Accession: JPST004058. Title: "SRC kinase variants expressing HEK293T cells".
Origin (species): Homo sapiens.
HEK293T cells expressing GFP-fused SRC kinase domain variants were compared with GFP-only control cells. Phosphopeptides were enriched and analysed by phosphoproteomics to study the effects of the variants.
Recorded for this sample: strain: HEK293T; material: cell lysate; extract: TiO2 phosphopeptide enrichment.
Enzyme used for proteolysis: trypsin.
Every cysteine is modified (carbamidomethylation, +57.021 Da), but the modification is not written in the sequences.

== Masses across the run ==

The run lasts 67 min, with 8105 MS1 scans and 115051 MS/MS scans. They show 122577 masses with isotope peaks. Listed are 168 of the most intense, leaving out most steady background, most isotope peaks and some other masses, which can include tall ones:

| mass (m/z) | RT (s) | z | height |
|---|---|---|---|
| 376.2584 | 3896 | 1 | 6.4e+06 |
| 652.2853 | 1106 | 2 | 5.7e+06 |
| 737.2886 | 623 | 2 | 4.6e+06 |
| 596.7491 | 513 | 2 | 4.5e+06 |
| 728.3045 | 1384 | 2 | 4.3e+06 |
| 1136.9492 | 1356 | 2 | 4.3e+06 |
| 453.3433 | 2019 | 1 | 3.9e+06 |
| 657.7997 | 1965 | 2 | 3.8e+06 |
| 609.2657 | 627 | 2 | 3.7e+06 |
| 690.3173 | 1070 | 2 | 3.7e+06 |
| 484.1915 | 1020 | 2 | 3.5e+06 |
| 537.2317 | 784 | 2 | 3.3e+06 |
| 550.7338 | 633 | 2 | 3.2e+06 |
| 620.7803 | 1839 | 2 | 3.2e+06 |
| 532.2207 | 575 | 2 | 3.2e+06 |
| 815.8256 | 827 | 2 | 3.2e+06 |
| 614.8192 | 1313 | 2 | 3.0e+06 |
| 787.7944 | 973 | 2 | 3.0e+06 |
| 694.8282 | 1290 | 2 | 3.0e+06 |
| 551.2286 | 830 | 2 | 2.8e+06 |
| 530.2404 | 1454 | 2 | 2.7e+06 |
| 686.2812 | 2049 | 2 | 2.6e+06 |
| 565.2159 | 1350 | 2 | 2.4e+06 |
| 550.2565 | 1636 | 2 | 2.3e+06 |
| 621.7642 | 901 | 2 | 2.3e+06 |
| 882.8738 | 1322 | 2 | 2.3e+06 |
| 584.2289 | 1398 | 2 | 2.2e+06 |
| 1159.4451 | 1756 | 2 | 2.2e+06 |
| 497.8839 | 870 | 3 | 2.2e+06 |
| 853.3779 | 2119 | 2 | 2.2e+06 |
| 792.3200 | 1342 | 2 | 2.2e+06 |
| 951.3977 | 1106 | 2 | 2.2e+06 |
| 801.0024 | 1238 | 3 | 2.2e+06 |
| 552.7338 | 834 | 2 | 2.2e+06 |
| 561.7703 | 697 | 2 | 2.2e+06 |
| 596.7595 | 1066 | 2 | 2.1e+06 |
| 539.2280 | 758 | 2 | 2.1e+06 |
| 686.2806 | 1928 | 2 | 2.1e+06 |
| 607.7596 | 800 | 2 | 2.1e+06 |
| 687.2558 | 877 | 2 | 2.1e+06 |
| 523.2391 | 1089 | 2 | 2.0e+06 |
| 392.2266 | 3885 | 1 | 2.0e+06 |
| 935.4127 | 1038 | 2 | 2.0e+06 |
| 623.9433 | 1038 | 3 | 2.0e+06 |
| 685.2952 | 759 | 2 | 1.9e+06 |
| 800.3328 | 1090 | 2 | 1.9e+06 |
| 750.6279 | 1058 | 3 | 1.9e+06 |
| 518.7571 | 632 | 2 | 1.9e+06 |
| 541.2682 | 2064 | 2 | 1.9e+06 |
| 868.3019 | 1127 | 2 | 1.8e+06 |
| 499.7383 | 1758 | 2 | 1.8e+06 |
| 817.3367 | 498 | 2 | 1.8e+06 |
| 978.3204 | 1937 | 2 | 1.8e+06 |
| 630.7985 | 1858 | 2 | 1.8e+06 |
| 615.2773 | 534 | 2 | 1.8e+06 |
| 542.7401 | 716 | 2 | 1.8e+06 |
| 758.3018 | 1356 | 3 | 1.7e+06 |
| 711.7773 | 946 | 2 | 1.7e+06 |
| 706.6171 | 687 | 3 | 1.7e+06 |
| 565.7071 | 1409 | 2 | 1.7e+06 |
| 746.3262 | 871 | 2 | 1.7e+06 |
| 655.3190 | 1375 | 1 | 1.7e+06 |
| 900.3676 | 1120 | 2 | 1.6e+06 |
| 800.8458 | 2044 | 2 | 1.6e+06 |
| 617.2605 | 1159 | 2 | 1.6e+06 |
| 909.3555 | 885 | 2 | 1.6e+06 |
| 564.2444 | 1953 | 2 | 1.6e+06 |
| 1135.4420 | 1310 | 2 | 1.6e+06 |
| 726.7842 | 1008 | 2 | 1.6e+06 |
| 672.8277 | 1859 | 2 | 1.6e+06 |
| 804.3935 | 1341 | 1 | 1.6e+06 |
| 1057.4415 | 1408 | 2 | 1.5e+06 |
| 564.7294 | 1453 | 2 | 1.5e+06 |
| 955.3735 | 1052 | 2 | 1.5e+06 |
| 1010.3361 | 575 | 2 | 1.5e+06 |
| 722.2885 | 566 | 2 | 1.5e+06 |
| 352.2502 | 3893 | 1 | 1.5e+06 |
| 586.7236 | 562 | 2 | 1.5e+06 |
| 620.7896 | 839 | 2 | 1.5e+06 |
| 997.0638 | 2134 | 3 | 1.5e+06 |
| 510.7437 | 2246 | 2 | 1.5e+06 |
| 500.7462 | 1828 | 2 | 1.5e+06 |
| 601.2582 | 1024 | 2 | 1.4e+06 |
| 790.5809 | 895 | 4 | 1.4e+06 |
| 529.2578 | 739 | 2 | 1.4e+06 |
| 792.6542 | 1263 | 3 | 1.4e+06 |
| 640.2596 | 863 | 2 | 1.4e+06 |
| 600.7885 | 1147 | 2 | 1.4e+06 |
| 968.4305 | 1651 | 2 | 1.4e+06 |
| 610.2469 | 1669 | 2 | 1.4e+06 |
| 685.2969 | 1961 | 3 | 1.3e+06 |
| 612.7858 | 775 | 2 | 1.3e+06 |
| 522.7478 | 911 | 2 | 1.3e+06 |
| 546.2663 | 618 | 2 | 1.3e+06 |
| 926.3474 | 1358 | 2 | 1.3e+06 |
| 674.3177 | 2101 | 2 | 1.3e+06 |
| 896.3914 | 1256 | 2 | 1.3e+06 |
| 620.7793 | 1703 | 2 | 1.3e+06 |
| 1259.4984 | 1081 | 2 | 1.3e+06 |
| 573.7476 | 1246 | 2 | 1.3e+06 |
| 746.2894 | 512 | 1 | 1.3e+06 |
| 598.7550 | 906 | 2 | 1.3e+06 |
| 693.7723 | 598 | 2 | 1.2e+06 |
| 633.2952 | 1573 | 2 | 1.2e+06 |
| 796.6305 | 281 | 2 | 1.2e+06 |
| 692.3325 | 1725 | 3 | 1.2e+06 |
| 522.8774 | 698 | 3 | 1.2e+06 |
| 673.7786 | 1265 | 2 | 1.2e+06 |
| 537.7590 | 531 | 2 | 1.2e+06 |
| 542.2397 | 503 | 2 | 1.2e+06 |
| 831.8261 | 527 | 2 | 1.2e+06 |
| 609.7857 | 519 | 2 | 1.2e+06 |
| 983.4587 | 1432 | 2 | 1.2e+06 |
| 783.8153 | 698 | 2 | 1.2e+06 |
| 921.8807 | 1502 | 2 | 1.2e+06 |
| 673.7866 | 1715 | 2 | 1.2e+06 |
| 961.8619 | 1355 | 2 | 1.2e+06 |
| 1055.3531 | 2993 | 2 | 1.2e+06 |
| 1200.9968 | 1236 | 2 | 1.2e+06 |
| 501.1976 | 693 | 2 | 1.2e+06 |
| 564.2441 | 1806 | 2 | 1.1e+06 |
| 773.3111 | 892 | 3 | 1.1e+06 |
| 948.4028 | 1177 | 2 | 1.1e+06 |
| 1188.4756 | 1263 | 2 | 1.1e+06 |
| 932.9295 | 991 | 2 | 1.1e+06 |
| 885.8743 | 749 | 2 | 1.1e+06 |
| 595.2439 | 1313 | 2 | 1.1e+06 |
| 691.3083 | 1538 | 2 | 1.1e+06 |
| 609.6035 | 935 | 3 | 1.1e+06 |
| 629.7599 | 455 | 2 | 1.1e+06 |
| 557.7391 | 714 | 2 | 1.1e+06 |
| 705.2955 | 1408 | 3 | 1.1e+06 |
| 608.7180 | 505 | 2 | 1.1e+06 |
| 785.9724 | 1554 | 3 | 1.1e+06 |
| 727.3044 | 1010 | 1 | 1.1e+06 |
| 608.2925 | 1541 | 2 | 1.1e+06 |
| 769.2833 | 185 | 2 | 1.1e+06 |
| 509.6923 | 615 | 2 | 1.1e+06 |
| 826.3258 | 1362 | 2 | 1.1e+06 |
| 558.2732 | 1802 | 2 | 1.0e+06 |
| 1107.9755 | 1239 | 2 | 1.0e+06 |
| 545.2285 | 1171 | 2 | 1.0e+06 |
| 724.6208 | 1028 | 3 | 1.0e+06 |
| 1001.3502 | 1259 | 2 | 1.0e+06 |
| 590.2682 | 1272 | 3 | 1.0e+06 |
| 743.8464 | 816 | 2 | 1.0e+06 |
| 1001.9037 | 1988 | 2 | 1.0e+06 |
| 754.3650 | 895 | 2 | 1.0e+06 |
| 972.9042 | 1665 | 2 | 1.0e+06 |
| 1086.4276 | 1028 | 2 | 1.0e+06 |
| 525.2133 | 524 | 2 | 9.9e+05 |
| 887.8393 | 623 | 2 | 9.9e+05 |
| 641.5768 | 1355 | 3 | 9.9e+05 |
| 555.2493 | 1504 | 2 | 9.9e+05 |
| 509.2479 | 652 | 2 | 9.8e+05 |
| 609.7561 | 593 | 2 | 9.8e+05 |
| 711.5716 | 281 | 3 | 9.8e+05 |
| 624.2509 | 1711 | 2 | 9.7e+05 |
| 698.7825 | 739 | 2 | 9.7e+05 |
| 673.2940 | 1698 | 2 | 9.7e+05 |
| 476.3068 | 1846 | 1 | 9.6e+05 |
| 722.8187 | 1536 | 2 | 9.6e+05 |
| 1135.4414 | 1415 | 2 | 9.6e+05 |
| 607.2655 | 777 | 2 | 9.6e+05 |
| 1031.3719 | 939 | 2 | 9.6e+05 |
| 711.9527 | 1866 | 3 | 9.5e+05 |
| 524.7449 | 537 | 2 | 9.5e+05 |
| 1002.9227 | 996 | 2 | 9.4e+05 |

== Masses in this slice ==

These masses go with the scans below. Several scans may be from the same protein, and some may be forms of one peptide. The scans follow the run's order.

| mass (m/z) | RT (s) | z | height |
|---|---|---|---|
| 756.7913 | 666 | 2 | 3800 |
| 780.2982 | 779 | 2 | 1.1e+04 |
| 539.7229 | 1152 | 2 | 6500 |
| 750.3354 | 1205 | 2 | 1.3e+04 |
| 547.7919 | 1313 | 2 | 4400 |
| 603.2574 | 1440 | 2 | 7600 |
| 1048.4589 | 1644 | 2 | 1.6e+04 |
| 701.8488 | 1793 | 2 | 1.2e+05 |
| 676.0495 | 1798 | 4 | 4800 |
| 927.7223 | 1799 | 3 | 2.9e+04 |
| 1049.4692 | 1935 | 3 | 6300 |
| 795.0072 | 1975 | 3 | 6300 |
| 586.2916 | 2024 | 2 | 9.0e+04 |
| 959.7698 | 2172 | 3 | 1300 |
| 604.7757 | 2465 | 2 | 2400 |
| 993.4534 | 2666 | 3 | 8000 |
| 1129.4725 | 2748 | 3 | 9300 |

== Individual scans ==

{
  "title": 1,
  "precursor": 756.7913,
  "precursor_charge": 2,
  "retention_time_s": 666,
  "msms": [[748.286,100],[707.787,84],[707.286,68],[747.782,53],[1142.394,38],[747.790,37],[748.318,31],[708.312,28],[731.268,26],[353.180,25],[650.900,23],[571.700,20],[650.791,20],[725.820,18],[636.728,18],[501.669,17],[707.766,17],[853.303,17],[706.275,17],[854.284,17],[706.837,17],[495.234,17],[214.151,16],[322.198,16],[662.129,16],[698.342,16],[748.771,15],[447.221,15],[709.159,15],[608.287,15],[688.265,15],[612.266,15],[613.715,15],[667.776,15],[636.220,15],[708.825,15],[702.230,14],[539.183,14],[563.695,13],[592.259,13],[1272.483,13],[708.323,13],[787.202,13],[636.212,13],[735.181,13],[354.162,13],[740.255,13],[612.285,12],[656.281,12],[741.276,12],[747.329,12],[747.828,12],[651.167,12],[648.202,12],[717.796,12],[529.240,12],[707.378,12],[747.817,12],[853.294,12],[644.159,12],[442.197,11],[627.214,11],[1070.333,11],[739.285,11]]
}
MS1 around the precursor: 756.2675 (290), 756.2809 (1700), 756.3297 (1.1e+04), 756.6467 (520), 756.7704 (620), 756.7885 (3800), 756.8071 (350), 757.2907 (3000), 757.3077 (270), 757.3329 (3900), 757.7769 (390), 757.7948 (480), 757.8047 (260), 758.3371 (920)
Marked peaks:
495.234,y5
853.294,y7 +Y[Phospho]D
1142.394,y10 +SSD
571.700,y10 2+
636.220,y11 2+ +E
592.259,y6-H2O
627.214,y11-H2O 2+
353.180,b3-H2O
354.162,b3-NH3
214.151,a2
747.782,precursor-H2O 2+
748.286,precursor-NH3 2+
Ranked matches: {"QIESSDY[Phospho]DSSSSK": "50%", "QIESSDYDS[Phospho]SSSK": "10%", "QIESSDYDSS[Phospho]SSK": "10%", "QIESSDYDSSSS[Phospho]K": "10%", "anything else": "20%"}
From: Inhibitor of growth protein 4 (ING4, Q9UNL4), if the peptide is right

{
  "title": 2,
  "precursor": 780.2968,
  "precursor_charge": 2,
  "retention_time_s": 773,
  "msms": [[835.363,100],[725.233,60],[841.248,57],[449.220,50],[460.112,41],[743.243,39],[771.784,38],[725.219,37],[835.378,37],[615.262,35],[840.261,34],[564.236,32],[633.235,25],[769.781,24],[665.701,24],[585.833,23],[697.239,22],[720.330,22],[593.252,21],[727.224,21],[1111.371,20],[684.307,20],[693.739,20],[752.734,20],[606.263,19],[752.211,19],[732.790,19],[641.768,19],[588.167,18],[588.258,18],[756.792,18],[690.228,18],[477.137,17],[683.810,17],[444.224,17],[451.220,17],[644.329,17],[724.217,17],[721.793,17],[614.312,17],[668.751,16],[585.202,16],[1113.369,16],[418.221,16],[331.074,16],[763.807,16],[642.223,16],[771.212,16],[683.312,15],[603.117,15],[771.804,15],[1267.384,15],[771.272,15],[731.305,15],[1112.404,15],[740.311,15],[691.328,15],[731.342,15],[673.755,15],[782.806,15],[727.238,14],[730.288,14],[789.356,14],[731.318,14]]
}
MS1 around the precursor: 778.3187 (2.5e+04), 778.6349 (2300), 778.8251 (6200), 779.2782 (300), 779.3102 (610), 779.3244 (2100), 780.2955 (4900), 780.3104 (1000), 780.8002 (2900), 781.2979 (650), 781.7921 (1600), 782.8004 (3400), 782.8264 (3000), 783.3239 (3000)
Marked peaks: nothing assigned
Ranked matches: none found

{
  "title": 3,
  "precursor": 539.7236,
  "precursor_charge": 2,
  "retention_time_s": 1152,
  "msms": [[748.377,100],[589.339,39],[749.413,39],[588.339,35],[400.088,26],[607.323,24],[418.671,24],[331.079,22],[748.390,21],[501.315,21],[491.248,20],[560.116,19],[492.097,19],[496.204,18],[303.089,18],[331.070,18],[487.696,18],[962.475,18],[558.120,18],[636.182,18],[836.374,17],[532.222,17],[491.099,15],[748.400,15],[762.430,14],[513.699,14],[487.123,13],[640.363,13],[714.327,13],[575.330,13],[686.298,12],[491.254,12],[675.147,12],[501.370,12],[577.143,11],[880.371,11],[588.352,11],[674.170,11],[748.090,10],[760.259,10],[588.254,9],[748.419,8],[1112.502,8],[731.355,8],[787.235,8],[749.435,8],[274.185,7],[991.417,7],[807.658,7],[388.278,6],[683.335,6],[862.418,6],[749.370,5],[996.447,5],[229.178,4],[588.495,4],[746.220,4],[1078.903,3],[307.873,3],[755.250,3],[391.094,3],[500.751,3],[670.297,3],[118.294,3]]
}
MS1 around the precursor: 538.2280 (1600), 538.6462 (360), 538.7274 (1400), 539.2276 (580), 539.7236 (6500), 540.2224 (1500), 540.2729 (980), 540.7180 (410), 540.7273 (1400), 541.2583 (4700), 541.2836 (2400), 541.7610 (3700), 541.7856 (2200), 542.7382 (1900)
Marked peaks:
274.185,y2 +VR
501.315,y4 +NL
588.352,y5 +S
748.377,y6 +C
991.417,y7 +Y[Phospho]
496.204,y7 2+
331.070,b2 +SY[Phospho]
491.099,b3 +C
731.355,y6-NH3
487.696,y7-NH3 2+
560.116,b4-H2O
674.170,b5-H2O
675.147,b5-NH3
787.235,b6-H2O
Ranked matches: {"SY[Phospho]CSNLVR": "99%"}
From: FACT complex subunit SPT16 (SUPT16H, Q9Y5B9)

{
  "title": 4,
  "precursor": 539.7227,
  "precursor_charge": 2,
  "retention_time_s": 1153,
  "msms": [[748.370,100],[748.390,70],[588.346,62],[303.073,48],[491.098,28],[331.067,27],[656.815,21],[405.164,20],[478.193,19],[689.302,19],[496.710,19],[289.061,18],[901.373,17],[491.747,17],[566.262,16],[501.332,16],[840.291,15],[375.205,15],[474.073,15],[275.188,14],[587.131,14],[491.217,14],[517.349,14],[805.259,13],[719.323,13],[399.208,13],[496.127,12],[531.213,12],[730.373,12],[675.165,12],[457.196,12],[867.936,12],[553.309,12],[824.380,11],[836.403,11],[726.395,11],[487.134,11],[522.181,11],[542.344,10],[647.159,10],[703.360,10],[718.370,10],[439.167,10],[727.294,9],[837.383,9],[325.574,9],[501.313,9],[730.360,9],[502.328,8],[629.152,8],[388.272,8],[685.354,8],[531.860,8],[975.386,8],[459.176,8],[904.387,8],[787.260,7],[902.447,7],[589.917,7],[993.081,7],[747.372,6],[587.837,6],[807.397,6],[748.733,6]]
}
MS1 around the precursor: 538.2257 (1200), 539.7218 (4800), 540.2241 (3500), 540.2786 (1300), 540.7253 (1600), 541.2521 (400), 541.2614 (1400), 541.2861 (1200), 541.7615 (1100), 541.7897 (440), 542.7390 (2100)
The same precursor as scan 3 and at about the same time. Shared peaks include that scan's b2, b3, y4, y5 and y6.
Marked peaks:
501.313,y4
588.346,y5 +S
748.370,y6 +C
331.067,b2 +SY[Phospho]
491.098,b3 +C
805.259,b6 +SNL
730.373,y6-H2O
303.073,a2
531.213,precursor-NH3 2+
Ranked matches: {"SY[Phospho]CSNLVR": "99%"}
From: FACT complex subunit SPT16 (SUPT16H, Q9Y5B9)

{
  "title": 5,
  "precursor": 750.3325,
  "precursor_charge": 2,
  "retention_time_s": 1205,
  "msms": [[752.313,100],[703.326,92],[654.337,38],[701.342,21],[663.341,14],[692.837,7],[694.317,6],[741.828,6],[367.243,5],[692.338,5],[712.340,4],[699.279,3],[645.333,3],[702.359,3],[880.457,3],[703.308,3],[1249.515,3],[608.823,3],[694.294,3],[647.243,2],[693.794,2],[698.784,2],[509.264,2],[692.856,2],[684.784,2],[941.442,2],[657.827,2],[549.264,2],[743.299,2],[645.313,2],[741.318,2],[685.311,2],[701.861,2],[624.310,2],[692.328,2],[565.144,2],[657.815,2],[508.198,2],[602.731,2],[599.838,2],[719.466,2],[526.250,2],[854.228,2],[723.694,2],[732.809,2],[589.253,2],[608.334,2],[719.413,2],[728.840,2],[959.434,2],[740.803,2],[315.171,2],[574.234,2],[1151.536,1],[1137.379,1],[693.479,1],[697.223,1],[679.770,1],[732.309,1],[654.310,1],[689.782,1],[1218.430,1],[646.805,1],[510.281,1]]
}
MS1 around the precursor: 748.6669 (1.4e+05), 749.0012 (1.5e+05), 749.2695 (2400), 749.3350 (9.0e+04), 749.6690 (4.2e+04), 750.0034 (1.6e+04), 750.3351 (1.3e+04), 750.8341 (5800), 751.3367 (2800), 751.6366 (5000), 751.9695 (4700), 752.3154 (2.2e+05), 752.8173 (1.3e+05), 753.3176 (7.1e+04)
Marked peaks:
509.264,y5
608.334,y6 +V
880.457,y9 +GSQ
1249.515,y12 +DS[Phospho]S
693.794,y13 2+ +H
1151.536,y12-H3PO4
684.784,y13-H2O 2+
526.250,b11-H3PO4 2+
701.342,precursor-H3PO4 2+
741.318,precursor-H2O 2+
741.828,precursor-NH3 2+
694.294,y13 2+ iso1
Ranked matches: {"LHDS[Phospho]SGSQVGTGFK": "45%", "LHDSS[Phospho]GSQVGTGFK": "40%", "anything else": "15%"}
From: E3 SUMO-protein ligase RanBP2 (RANBP2, P49792)

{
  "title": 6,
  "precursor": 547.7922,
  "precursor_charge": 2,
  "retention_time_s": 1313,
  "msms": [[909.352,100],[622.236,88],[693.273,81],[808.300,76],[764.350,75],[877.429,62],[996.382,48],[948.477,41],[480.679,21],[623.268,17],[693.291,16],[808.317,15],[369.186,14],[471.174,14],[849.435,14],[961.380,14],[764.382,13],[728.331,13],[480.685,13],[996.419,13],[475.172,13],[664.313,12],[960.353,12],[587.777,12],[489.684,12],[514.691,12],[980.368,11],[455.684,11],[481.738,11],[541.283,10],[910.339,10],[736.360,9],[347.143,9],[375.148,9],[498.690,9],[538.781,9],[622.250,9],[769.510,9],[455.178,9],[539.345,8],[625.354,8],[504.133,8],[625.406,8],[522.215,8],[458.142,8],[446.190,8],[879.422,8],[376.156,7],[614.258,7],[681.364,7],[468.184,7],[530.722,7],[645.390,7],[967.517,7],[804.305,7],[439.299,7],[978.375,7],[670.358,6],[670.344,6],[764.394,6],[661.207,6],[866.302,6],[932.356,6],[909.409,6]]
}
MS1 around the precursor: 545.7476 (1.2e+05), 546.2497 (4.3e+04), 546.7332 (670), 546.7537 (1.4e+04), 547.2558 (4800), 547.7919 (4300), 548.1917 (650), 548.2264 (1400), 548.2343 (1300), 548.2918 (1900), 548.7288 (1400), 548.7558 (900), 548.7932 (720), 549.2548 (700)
Marked peaks:
471.174,b3 +Y[Phospho]AR
764.350,b6 +PPV
877.429,b7 +L
948.477,b8 +A
849.435,a7
538.781,precursor-H2O 2+
Ranked matches: {"Y[Phospho]ARPPVLAK": "95%"}
From: Putative ATP-dependent DNA helicase DDX12 (DDX12P, Q92771) (or a close relative)

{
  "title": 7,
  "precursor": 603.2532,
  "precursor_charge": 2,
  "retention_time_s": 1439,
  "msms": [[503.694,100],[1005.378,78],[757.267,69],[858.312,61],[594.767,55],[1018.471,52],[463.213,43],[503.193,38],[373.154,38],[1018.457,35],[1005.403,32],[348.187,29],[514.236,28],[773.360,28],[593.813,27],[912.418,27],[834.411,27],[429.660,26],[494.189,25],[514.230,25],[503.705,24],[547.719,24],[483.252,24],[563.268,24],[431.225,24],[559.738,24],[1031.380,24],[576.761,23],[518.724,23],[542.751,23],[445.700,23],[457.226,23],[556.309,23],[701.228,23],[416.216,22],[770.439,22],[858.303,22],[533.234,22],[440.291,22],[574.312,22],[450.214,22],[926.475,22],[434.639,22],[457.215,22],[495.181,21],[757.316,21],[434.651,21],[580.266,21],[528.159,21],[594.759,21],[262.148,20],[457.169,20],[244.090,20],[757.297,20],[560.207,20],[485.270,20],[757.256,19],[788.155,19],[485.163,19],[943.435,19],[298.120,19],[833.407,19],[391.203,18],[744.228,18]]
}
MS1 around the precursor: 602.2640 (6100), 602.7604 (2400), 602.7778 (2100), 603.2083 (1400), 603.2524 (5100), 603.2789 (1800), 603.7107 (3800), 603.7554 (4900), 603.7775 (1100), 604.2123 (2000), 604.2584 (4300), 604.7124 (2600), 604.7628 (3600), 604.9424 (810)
Marked peaks:
262.148,y2 +SR
514.236,y4 +HD
757.267,y5 +Y[Phospho]
858.312,y6 +T
429.660,y6 2+
1005.378,y7 +F
503.193,y7 2+
559.738,y8 2+ +L
348.187,b3 +SLF
1031.380,b8
494.189,y7-H2O 2+
431.225,b4-H2O
Ranked matches: {"SLFTY[Phospho]HDSR": "99%"}
From: Septin-10 (SEPTIN10, Q9P0V9)

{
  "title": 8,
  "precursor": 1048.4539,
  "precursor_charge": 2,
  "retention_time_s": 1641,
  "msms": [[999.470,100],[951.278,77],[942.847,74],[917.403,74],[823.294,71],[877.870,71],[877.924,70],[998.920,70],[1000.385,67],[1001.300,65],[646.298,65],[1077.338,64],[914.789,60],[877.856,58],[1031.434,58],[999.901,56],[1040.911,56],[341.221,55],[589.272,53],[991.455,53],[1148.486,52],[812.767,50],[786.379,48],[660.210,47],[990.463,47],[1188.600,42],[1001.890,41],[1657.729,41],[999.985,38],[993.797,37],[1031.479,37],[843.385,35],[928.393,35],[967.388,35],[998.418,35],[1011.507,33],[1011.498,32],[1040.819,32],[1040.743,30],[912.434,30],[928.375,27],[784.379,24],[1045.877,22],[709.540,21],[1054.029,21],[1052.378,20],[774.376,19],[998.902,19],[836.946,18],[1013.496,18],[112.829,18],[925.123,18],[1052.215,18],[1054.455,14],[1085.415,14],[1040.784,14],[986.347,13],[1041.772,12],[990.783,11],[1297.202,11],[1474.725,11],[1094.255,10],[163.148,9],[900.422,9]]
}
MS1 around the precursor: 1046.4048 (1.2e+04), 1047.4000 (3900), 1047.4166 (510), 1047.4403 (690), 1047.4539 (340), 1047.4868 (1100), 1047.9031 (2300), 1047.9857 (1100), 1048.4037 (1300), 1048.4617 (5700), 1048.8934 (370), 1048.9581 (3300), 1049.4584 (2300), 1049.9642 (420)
Marked peaks:
589.272,y5
646.298,y6 +G
774.376,y7 +Q
1085.415,y10 +S[Phospho]GS
877.856,y16 2+
998.920,y18 2+ +EL
784.379,b7
912.434,b8 +Q
1011.498,b9 +V
843.385,y8-H2O
900.422,y9-H2O
999.470,precursor-H3PO4 2+
Ranked matches: {"VELPSEEQVS[Phospho]GSQGPSEEK": "45%", "VELPSEEQVSGS[Phospho]QGPSEEK": "40%", "anything else": "15%"}
From: A-kinase anchor protein 12 (AKAP12, Q02952), if the peptide is right

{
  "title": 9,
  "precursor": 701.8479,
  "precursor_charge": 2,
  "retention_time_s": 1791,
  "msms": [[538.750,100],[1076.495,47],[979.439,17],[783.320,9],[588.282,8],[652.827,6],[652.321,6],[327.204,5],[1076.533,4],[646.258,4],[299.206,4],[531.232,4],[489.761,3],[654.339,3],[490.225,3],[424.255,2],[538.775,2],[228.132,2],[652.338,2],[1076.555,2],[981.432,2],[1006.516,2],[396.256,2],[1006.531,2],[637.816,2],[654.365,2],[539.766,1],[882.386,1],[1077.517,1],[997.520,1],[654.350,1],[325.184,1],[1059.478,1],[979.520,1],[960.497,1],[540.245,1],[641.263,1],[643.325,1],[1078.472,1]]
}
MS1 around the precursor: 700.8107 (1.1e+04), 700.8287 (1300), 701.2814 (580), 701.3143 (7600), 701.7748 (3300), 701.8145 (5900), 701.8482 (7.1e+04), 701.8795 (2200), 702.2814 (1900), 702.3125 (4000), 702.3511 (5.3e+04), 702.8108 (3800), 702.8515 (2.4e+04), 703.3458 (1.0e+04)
Marked peaks:
531.232,y3 +IY[Phospho]R
646.258,y4 +D
783.320,y5 +H
882.386,y6 +V
979.439,y7 +P
490.225,y7 2+
1076.495,y8 +P
538.750,y8 2+
588.282,y9 2+ +V
637.816,y10 2+ +V
228.132,b3 +GAV
327.204,b4 +V
424.255,b5 +P
299.206,a4
Ranked matches: {"GAVVPPVHDIY[Phospho]R": "99%"}
From: Cleavage stimulation factor subunit 3 (CSTF3, Q12996)

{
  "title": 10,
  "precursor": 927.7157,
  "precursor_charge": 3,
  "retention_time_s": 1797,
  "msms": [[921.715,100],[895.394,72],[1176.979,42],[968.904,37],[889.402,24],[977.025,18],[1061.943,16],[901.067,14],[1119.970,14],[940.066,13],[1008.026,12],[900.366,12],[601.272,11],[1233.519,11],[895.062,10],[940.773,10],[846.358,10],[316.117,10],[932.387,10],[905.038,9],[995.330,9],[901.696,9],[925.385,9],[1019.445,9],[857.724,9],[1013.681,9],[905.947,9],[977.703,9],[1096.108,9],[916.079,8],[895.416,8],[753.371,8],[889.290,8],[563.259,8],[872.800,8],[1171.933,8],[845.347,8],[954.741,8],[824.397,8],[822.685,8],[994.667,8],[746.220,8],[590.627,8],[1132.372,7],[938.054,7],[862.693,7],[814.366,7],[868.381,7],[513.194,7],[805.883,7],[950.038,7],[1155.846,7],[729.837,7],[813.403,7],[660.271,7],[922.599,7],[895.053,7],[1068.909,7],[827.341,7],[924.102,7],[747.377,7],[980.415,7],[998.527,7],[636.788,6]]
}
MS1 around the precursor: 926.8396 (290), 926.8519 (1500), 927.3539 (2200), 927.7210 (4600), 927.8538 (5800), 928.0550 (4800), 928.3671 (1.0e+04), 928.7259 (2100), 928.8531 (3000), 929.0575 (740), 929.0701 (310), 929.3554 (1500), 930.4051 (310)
Marked peaks:
753.371,y6
824.397,y7 +A
601.272,y10 2+ +S[Phospho]PL
636.788,y11 2+ +A
925.385,y16 2+
968.904,y17 2+ +S
1061.943,y19 2+ +SV
1176.979,y21 2+ +DD
1233.519,y22 2+ +L
822.685,y22 3+
846.358,y23 3+ +A
316.117,b3 +EDA
845.347,b8
932.387,b9 +S
827.341,b8-H2O
895.062,precursor-H3PO4 3+
921.715,precursor-H2O 3+
Ranked matches: {"EDALDDSVSSSS[Phospho]VHAS[Phospho]PLASS[Phospho]PVRK": "25%", "EDALDDSVSSS[Phospho]SVHAS[Phospho]PLASS[Phospho]PVRK": "10%", "EDALDDSVSS[Phospho]SSVHAS[Phospho]PLASS[Phospho]PVRK": "10%", "EDALDDSVSSSS[Phospho]VHAS[Phospho]PLAS[Phospho]SPVRK": "5%", "anything else": "50%"}
From: E3 SUMO-protein ligase RanBP2 (RANBP2, P49792) (or a close relative), if the peptide is right

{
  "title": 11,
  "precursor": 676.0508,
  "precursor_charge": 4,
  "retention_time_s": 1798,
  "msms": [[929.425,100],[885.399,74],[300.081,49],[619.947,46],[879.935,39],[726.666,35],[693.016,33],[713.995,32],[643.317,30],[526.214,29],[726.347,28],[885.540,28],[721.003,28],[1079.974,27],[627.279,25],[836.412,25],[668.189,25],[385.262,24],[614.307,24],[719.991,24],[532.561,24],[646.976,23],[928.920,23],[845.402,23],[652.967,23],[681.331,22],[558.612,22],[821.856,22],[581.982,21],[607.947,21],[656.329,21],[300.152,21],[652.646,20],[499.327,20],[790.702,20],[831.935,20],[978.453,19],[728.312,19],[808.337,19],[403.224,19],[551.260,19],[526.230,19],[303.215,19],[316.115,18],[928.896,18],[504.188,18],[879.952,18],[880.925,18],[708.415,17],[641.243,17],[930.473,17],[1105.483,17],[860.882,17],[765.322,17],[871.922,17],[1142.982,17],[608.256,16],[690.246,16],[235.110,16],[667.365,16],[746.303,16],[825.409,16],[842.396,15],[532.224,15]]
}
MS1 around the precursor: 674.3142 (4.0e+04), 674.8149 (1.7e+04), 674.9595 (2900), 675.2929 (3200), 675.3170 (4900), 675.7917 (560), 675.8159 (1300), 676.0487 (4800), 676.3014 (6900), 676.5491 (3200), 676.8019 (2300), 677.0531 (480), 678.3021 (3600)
Marked peaks:
303.215,y2 +RK
885.399,y16 2+
928.920,y17 2+ +S
978.453,y18 2+ +V
652.646,y18 3+
719.991,y20 3+ +DS
316.115,b3 +EDA
385.262,y3-NH3
656.329,y12-H3PO4 2+
836.412,y16-H3PO4 2+
879.935,y17-H3PO4 2+
526.214,b5-H2O
641.243,b6-H2O
Ranked matches: {"EDALDDSVSSSSVHAS[Phospho]PLASS[Phospho]PVRK": "45%", "EDALDDSVSSSSVHAS[Phospho]PLAS[Phospho]SPVRK": "15%", "EDALDDSVSSSSVHASPLAS[Phospho]S[Phospho]PVRK": "15%", "anything else": "25%"}
From: E3 SUMO-protein ligase RanBP2 (RANBP2, P49792) (or a close relative), if the peptide is right

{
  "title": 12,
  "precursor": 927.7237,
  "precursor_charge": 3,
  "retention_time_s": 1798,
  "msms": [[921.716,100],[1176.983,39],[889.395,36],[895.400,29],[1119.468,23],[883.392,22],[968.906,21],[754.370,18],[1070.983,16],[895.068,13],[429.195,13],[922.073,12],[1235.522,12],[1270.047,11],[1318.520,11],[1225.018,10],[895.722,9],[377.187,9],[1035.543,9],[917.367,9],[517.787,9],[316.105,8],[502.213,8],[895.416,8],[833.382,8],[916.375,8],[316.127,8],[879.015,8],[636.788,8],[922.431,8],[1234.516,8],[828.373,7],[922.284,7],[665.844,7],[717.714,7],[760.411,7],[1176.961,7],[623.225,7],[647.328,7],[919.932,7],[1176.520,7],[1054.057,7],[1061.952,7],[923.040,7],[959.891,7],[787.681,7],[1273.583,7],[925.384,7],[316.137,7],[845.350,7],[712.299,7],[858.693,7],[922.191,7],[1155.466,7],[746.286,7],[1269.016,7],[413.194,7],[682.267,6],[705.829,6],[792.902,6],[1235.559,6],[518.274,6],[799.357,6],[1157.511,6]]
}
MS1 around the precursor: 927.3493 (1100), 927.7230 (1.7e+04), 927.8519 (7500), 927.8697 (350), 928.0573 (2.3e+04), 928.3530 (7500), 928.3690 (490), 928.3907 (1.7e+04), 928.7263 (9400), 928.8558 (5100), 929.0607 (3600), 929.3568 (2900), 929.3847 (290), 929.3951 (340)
Marked peaks:
377.187,y6 2+
636.788,y11 2+
925.384,y16 2+
968.906,y17 2+ +S
1061.952,y19 2+ +SV
1119.468,y20 2+ +D
1176.983,y21 2+ +D
429.195,b4
746.286,b7 +DDS
845.350,b8 +V
792.902,y15-H3PO4 2+
833.382,y15-NH3 2+
916.375,y16-H2O 2+
959.891,y17-H2O 2+
1225.018,y22-NH3 2+
895.068,precursor-H3PO4 3+
921.716,precursor-H2O 3+
895.400,precursor-H3PO4 3+ iso1
Ranked matches: {"EDALDDSVSS[Phospho]SSVHAS[Phospho]PLASS[Phospho]PVRK": "20%", "EDALDDSVSSSS[Phospho]VHAS[Phospho]PLASS[Phospho]PVRK": "10%", "EDALDDSVSS[Phospho]SSVHAS[Phospho]PLAS[Phospho]SPVRK": "5%", "EDALDDSVSSSSVHAS[Phospho]PLAS[Phospho]S[Phospho]PVRK": "5%", "anything else": "60%"}
From: E3 SUMO-protein ligase RanBP2 (RANBP2, P49792) (or a close relative), if the peptide is right

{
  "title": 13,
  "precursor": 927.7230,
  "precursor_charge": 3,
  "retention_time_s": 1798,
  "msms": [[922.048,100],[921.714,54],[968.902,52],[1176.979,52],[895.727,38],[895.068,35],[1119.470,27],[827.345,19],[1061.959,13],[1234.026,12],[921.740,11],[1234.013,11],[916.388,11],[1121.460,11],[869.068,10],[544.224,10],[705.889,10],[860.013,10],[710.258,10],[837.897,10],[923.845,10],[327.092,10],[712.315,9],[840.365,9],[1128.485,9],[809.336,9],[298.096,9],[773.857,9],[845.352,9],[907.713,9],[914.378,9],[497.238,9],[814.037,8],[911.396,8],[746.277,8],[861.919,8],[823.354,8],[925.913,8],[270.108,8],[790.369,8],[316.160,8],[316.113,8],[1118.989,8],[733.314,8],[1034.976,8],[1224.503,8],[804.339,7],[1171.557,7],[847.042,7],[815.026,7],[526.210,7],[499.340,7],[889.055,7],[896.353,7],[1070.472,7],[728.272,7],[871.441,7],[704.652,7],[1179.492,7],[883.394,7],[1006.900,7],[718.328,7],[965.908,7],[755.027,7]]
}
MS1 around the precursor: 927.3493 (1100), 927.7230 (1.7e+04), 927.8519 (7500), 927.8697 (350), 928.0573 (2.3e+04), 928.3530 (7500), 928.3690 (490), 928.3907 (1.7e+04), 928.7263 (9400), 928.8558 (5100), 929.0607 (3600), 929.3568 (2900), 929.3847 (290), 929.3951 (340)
Marked peaks:
499.340,y4
968.902,y17 2+
1061.959,y19 2+ +SV
1119.470,y20 2+ +D
1176.979,y21 2+ +D
316.113,b3 +EDA
544.224,b5 +LD
746.277,b7 +DS
845.352,b8 +V
916.388,y16-H2O 2+
1070.472,y20-H3PO4 2+
1224.503,y22-H2O 2+
526.210,b5-H2O
728.272,b7-H2O
827.345,b8-H2O
914.378,b9-H2O
965.908,b19-H3PO4 2+
895.068,precursor-H3PO4 3+
921.714,precursor-H2O 3+
922.048,precursor-NH3 3+
Ranked matches: {"EDALDDSVSSSS[Phospho]VHAS[Phospho]PLASS[Phospho]PVRK": "20%", "EDALDDSVSSSSVHAS[Phospho]PLAS[Phospho]S[Phospho]PVRK": "20%", "EDALDDSVSSS[Phospho]SVHAS[Phospho]PLASS[Phospho]PVRK": "5%", "EDALDDSVSSSS[Phospho]VHAS[Phospho]PLAS[Phospho]SPVRK": "5%", "anything else": "50%"}
From: E3 SUMO-protein ligase RanBP2 (RANBP2, P49792) (or a close relative), if the peptide is right

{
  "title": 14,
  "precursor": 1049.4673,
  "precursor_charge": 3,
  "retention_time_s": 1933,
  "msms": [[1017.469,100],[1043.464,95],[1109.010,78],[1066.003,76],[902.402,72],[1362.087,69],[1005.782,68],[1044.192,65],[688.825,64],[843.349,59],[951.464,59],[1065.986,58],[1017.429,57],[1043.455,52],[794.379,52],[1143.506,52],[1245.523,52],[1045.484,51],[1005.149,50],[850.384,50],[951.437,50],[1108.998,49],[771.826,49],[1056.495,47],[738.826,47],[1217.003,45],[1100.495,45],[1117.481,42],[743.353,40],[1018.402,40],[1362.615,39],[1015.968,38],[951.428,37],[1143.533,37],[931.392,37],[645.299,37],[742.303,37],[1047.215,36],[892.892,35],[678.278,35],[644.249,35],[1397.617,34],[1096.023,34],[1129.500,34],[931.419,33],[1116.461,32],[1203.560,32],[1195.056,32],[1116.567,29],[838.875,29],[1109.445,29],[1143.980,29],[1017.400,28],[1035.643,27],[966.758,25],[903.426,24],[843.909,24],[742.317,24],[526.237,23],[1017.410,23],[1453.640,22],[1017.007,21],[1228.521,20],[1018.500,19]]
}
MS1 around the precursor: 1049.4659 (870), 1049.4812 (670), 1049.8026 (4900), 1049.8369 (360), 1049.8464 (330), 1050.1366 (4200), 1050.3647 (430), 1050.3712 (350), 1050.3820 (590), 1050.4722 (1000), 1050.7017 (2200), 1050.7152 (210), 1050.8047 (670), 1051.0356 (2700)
Marked peaks:
526.237,y4
742.303,y6 +SE
843.349,y7 +T
1017.410,y9 +SS
1116.461,y10 +V
1245.523,y11 +E
1217.003,y23 2+
1129.500,b10
743.353,b14 2+
951.437,b18 2+
1015.968,b19 2+ +E
1109.010,b21 2+ +VS
1018.500,y10-H3PO4
1228.521,y11-NH3
771.826,y14-H2O 2+
1143.980,y22-H2O 2+
1397.617,b13-NH3
892.892,b17-H2O 2+
1056.495,b20-H2O 2+
1100.495,b21-NH3 2+
1143.533,b22-H2O 2+
1043.464,precursor-H2O 3+
Ranked matches: {"ERTDVIQGDDVADATSEVEVSSTSETT[Phospho]PK": "55%", "ERTDVIQGDDVADATSEVEVSSTSET[Phospho]TPK": "20%", "ERTDVIQGDDVADATSEVEVSSTS[Phospho]ETTPK": "10%", "anything else": "15%"}
From: E3 SUMO-protein ligase RanBP2 (RANBP2, P49792)

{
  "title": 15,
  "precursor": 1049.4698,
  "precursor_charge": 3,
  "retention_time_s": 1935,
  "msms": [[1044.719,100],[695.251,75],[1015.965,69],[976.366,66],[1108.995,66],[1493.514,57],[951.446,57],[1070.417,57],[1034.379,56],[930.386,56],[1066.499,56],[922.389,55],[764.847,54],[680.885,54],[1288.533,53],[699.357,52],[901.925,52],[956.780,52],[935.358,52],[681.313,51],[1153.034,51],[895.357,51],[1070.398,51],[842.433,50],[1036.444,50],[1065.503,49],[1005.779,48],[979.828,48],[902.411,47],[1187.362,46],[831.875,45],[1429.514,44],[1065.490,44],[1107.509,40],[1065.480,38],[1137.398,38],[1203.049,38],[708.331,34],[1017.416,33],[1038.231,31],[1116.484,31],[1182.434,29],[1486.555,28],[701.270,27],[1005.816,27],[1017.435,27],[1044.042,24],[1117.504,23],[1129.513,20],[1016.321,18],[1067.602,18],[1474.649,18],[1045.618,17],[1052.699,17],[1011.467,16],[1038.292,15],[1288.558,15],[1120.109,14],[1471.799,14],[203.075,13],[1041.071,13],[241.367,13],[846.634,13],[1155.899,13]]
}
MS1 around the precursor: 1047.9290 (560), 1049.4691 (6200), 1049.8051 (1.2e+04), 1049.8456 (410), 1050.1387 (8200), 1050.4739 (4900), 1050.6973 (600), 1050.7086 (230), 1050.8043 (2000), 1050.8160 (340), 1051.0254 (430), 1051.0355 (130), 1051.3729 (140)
Marked peaks:
930.386,y8
1017.416,y9 +S
1116.484,y10 +V
842.433,b7
1129.513,b10 +GDD
951.446,b18 2+
1015.965,b19 2+ +E
1065.490,b20 2+ +V
1108.995,b21 2+ +S
1203.049,b23 2+ +ST
Ranked matches: {"ERTDVIQGDDVADATSEVEVSSTSETT[Phospho]PK": "40%", "ERTDVIQGDDVADATSEVEVSSTS[Phospho]ETTPK": "25%", "ERTDVIQGDDVADATSEVEVSSTSET[Phospho]TPK": "15%", "ERTDVIQGDDVADATSEVEVSS[Phospho]TSETTPK": "5%", "anything else": "15%"}
From: E3 SUMO-protein ligase RanBP2 (RANBP2, P49792)

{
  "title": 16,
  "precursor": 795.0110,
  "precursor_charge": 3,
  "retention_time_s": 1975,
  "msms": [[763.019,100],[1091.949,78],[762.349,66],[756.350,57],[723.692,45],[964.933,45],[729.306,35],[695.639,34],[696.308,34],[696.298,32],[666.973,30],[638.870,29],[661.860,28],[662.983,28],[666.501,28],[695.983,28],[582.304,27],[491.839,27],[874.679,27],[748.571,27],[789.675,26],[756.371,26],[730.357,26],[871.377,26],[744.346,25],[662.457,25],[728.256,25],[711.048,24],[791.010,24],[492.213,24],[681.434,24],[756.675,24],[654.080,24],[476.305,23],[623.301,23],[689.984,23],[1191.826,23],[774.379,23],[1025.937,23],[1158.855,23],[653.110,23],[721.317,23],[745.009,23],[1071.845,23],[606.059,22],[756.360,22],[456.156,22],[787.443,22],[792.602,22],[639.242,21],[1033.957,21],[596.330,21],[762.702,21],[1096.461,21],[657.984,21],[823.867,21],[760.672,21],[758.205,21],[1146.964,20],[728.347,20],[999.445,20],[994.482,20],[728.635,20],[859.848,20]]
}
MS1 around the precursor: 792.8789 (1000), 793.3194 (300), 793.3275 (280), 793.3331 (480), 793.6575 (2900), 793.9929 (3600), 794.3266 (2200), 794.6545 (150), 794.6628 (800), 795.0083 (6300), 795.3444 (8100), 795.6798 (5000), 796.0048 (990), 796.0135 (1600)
Marked peaks:
787.443,y7
964.933,y17 2+
1091.949,y19 2+ +SS[Phospho]
639.242,b6
623.301,y11-NH3 2+
774.379,y14-H3PO4 2+
999.445,y18-H3PO4 2+
1096.461,b20-NH3 2+
762.349,precursor-H3PO4 3+
Ranked matches: {"SISS[Phospho]PSVS[Phospho]SETMDKPVDLSTR": "30%", "SISS[Phospho]PSVSS[Phospho]ETMDKPVDLSTR": "25%", "SISS[Phospho]PSVSSET[Phospho]MDKPVDLSTR": "15%", "anything else": "30%"}
From: E3 SUMO-protein ligase RanBP2 (RANBP2, P49792), if the peptide is right

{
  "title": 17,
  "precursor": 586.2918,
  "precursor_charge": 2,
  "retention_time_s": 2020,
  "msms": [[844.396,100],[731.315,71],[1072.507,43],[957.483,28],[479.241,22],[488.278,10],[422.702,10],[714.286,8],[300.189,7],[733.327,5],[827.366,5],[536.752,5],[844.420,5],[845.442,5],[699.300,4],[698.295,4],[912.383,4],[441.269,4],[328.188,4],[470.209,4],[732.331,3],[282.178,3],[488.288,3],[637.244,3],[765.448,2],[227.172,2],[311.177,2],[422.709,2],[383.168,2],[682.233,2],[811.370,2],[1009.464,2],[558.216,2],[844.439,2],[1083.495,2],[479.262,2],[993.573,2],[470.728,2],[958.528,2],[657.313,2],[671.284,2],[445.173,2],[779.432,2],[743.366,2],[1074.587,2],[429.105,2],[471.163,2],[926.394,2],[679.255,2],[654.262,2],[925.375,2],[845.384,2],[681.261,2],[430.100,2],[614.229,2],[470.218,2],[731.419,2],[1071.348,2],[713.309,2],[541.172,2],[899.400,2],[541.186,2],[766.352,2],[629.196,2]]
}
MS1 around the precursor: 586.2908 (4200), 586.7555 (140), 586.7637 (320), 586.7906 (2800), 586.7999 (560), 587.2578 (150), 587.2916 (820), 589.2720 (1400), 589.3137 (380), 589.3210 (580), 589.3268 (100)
Marked peaks:
488.278,y4
731.315,y5 +Y[Phospho]
844.396,y6 +L
422.702,y6 2+
957.483,y7 +I
479.241,y7 2+
1072.507,y8 +D
536.752,y8 2+
328.188,b3 +VDI
441.269,b4 +L
912.383,b7 +Y[Phospho]NN
714.286,y5-NH3
827.366,y6-NH3
470.728,y7-NH3 2+
300.189,a3
471.163,internal LY[Phospho]N
Ranked matches: {"VDILY[Phospho]NNIK": "99%"}
From: FACT complex subunit SPT16 (SUPT16H, Q9Y5B9)

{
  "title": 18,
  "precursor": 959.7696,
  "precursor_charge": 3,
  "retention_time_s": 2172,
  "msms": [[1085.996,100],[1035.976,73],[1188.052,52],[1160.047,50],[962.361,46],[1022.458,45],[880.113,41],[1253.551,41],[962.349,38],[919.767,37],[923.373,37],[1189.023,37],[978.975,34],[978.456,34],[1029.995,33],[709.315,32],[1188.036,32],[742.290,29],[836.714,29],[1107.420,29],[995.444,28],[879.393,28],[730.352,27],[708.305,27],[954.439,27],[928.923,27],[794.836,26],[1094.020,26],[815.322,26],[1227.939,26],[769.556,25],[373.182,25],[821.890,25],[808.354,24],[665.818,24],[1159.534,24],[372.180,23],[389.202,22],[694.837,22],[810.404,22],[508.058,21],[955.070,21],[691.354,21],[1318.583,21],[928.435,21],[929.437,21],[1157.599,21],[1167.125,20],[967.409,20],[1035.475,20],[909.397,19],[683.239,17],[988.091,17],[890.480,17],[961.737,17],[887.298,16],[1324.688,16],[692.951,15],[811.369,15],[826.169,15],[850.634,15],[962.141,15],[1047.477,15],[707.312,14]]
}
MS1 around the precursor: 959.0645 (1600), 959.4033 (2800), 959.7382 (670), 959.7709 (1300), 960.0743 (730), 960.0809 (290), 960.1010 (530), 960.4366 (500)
Marked peaks:
928.435,y16 2+
1035.475,y18 2+ +DV
1085.996,y19 2+ +T
1159.534,y20 2+ +F
1188.036,y21 2+ +G
1253.551,y22 2+ +M
372.180,b3 +LEE
707.312,b6 +MGF
808.354,b7 +T
923.373,b8 +D
1022.458,b9 +V
1094.020,b20 2+
Ranked matches: {"LEEMGFTDVGPENKPVSVQETY[Phospho]EAK": "85%", "anything else": "15%"}
From: Septin-10 (SEPTIN10, Q9P0V9)

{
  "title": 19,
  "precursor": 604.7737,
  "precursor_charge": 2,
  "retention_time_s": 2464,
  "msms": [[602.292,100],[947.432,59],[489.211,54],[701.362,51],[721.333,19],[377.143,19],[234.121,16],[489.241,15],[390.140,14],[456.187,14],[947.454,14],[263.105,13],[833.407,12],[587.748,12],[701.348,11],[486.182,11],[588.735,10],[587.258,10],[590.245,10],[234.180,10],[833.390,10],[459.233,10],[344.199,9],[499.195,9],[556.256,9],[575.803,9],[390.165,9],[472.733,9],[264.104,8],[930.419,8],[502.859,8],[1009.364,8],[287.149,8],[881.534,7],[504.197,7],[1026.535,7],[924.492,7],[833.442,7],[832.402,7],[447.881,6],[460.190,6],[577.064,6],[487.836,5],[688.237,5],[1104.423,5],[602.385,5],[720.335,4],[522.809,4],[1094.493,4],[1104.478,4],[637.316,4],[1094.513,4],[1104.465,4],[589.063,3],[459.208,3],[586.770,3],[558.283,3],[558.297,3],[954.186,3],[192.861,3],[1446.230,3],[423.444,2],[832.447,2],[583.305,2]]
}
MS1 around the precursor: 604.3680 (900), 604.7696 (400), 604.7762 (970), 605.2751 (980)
Marked peaks:
390.140,y2 +Y[Phospho]K
489.211,y3 +V
602.292,y4 +I
701.362,y5 +V
832.402,y6 +M
947.432,y7 +D
1094.493,y8 +F
377.143,b3 +NFD
720.335,b6 +MVI
234.121,a2
344.199,internal MVI
456.187,internal IVY[Phospho]
Ranked matches: {"NFDMVIVY[Phospho]K": "99%"}
From: FACT complex subunit SPT16 (SUPT16H, Q9Y5B9)

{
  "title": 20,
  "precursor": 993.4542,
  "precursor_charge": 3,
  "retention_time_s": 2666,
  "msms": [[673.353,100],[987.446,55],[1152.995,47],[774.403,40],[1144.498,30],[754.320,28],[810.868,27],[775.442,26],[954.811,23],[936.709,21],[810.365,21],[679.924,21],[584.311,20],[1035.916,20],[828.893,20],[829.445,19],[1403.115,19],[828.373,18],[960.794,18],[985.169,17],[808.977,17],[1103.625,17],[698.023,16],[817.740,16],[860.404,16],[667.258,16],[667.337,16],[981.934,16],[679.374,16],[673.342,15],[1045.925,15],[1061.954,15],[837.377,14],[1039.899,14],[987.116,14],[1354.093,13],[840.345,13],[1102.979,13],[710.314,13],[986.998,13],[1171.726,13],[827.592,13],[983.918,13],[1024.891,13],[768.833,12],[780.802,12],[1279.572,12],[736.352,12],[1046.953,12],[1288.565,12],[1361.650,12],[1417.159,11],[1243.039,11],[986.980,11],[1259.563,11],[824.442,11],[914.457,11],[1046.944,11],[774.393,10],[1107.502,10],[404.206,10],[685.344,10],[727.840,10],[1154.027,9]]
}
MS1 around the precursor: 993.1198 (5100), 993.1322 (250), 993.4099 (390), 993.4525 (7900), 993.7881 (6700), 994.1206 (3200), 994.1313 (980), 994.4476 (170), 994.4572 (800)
Marked peaks:
404.206,y3 +EQK
673.353,y6 +PTA
774.403,y7 +T
1259.563,y10 +Y[Phospho]EL
736.352,y12 2+ +IV
810.365,b14 2+
1045.925,b17 2+ +VY[Phospho]E
1152.995,b19 2+ +LT
727.840,y12-NH3 2+
667.337,b6-H3PO4
1144.498,b19-NH3 2+
1243.039,b21-H2O 2+
987.116,precursor-H2O 3+
987.446,precursor-NH3 3+
810.868,b14 2+ iso1
Ranked matches: {"KKPEDS[Phospho]PSDDDVLIVY[Phospho]ELTPTAEQK as its M+1 isotope": "40%", "KKPEDSPS[Phospho]DDDVLIVY[Phospho]ELTPTAEQK as its M+1 isotope": "30%", "anything else": "30%"}
From: E3 SUMO-protein ligase RanBP2 (RANBP2, P49792), if the peptide is right

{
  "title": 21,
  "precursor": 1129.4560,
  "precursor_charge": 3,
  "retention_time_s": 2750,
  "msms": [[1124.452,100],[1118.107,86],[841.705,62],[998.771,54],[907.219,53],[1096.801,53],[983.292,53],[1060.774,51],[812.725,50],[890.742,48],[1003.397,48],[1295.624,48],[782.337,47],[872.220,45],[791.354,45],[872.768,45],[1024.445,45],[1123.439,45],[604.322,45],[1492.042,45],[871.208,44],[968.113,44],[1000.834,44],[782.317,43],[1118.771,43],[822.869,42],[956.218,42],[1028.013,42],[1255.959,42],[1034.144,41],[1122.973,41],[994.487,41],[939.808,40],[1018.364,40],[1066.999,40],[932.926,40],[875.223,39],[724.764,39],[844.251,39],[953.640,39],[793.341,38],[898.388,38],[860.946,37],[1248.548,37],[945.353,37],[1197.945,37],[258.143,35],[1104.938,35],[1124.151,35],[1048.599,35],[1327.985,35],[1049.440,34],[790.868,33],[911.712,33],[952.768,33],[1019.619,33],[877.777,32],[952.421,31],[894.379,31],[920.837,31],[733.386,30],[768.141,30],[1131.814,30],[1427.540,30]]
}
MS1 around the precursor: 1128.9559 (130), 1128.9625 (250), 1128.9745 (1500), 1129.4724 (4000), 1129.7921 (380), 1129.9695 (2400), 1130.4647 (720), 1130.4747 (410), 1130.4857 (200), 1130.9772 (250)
Marked peaks:
604.322,y5
994.487,y8 +DFQ
258.143,y2-NH3
782.337,y14-NH3 2+
1248.548,b11-H3PO4
1096.801,precursor-H3PO4 3+
1123.439,precursor-H2O 3+
Ranked matches: {"LPPT[Phospho]FFCGVCSDTDEDNGNGEDFQSELQK": "35%", "LPPTFFCGVCS[Phospho]DTDEDNGNGEDFQSELQK": "20%", "LPPTFFCGVCSDT[Phospho]DEDNGNGEDFQSELQK": "5%", "anything else": "40%"}
From: E3 SUMO-protein ligase RanBP2 (RANBP2, P49792), if the peptide is right

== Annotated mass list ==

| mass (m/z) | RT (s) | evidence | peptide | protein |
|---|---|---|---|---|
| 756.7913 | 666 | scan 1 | QIESSDY[Phospho]DSSSSK (only a guess) | ING4, if the peptide is right |
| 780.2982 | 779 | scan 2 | no label | - |
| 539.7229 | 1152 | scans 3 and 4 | SY[Phospho]CSNLVR | SUPT16H |
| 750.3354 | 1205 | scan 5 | LHDS[Phospho]SGSQVGTGFK (site uncertain) | RANBP2 |
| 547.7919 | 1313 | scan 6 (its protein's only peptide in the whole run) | Y[Phospho]ARPPVLAK | DDX12P (or a close relative) (rests on one peptide) |
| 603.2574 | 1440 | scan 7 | SLFTY[Phospho]HDSR | SEPTIN10 |
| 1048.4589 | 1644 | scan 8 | VELPSEEQVS[Phospho]GSQGPSEEK (only a guess) | AKAP12, if the peptide is right |
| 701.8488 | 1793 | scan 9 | GAVVPPVHDIY[Phospho]R | CSTF3 |
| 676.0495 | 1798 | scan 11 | EDALDDSVSSSSVHAS[Phospho]PLASS[Phospho]PVRK (only a guess) | RANBP2 (or a close relative), if the peptide is right |
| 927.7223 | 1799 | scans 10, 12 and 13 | EDALDDSVSSSS[Phospho]VHAS[Phospho]PLASS[Phospho]PVRK (only a guess) | RANBP2 (or a close relative), if the peptide is right |
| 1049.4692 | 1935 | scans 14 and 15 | ERTDVIQGDDVADATSEVEVSSTSETT[Phospho]PK (site uncertain) | RANBP2 |
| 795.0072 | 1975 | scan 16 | SISS[Phospho]PSVS[Phospho]SETMDKPVDLSTR (only a guess) | RANBP2, if the peptide is right |
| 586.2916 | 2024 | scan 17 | VDILY[Phospho]NNIK | SUPT16H |
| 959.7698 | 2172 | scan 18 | LEEMGFTDVGPENKPVSVQETY[Phospho]EAK | SEPTIN10 |
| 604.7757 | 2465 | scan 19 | NFDMVIVY[Phospho]K | SUPT16H |
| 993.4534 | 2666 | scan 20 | KKPEDS[Phospho]PSDDDVLIVY[Phospho]ELTPTAEQK as its M+1 isotope (only a guess) | RANBP2, if the peptide is right |
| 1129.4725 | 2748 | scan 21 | LPPT[Phospho]FFCGVCSDTDEDNGNGEDFQSELQK (only a guess) | RANBP2, if the peptide is right |

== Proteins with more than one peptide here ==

- Scans 3, 4, 17 and 19: 3 peptides of FACT complex subunit SPT16 (SUPT16H, Q9Y5B9). These scans cover residues 281-288, 697-705 and 854-862 of its 1047 residues.
- Scans 5, 14 and 15: 2 peptides of E3 SUMO-protein ligase RanBP2 (RANBP2, P49792). These scans cover residues 1829-1842 and 2478-2506 of its 3224 residues. Scans 10, 11, 12, 13, 16, 20 and 21 may belong here too.
- Scans 7 and 18: 2 peptides of Septin-10 (SEPTIN10, Q9P0V9). These scans cover residues 163-171 and 327-351 of its 454 residues.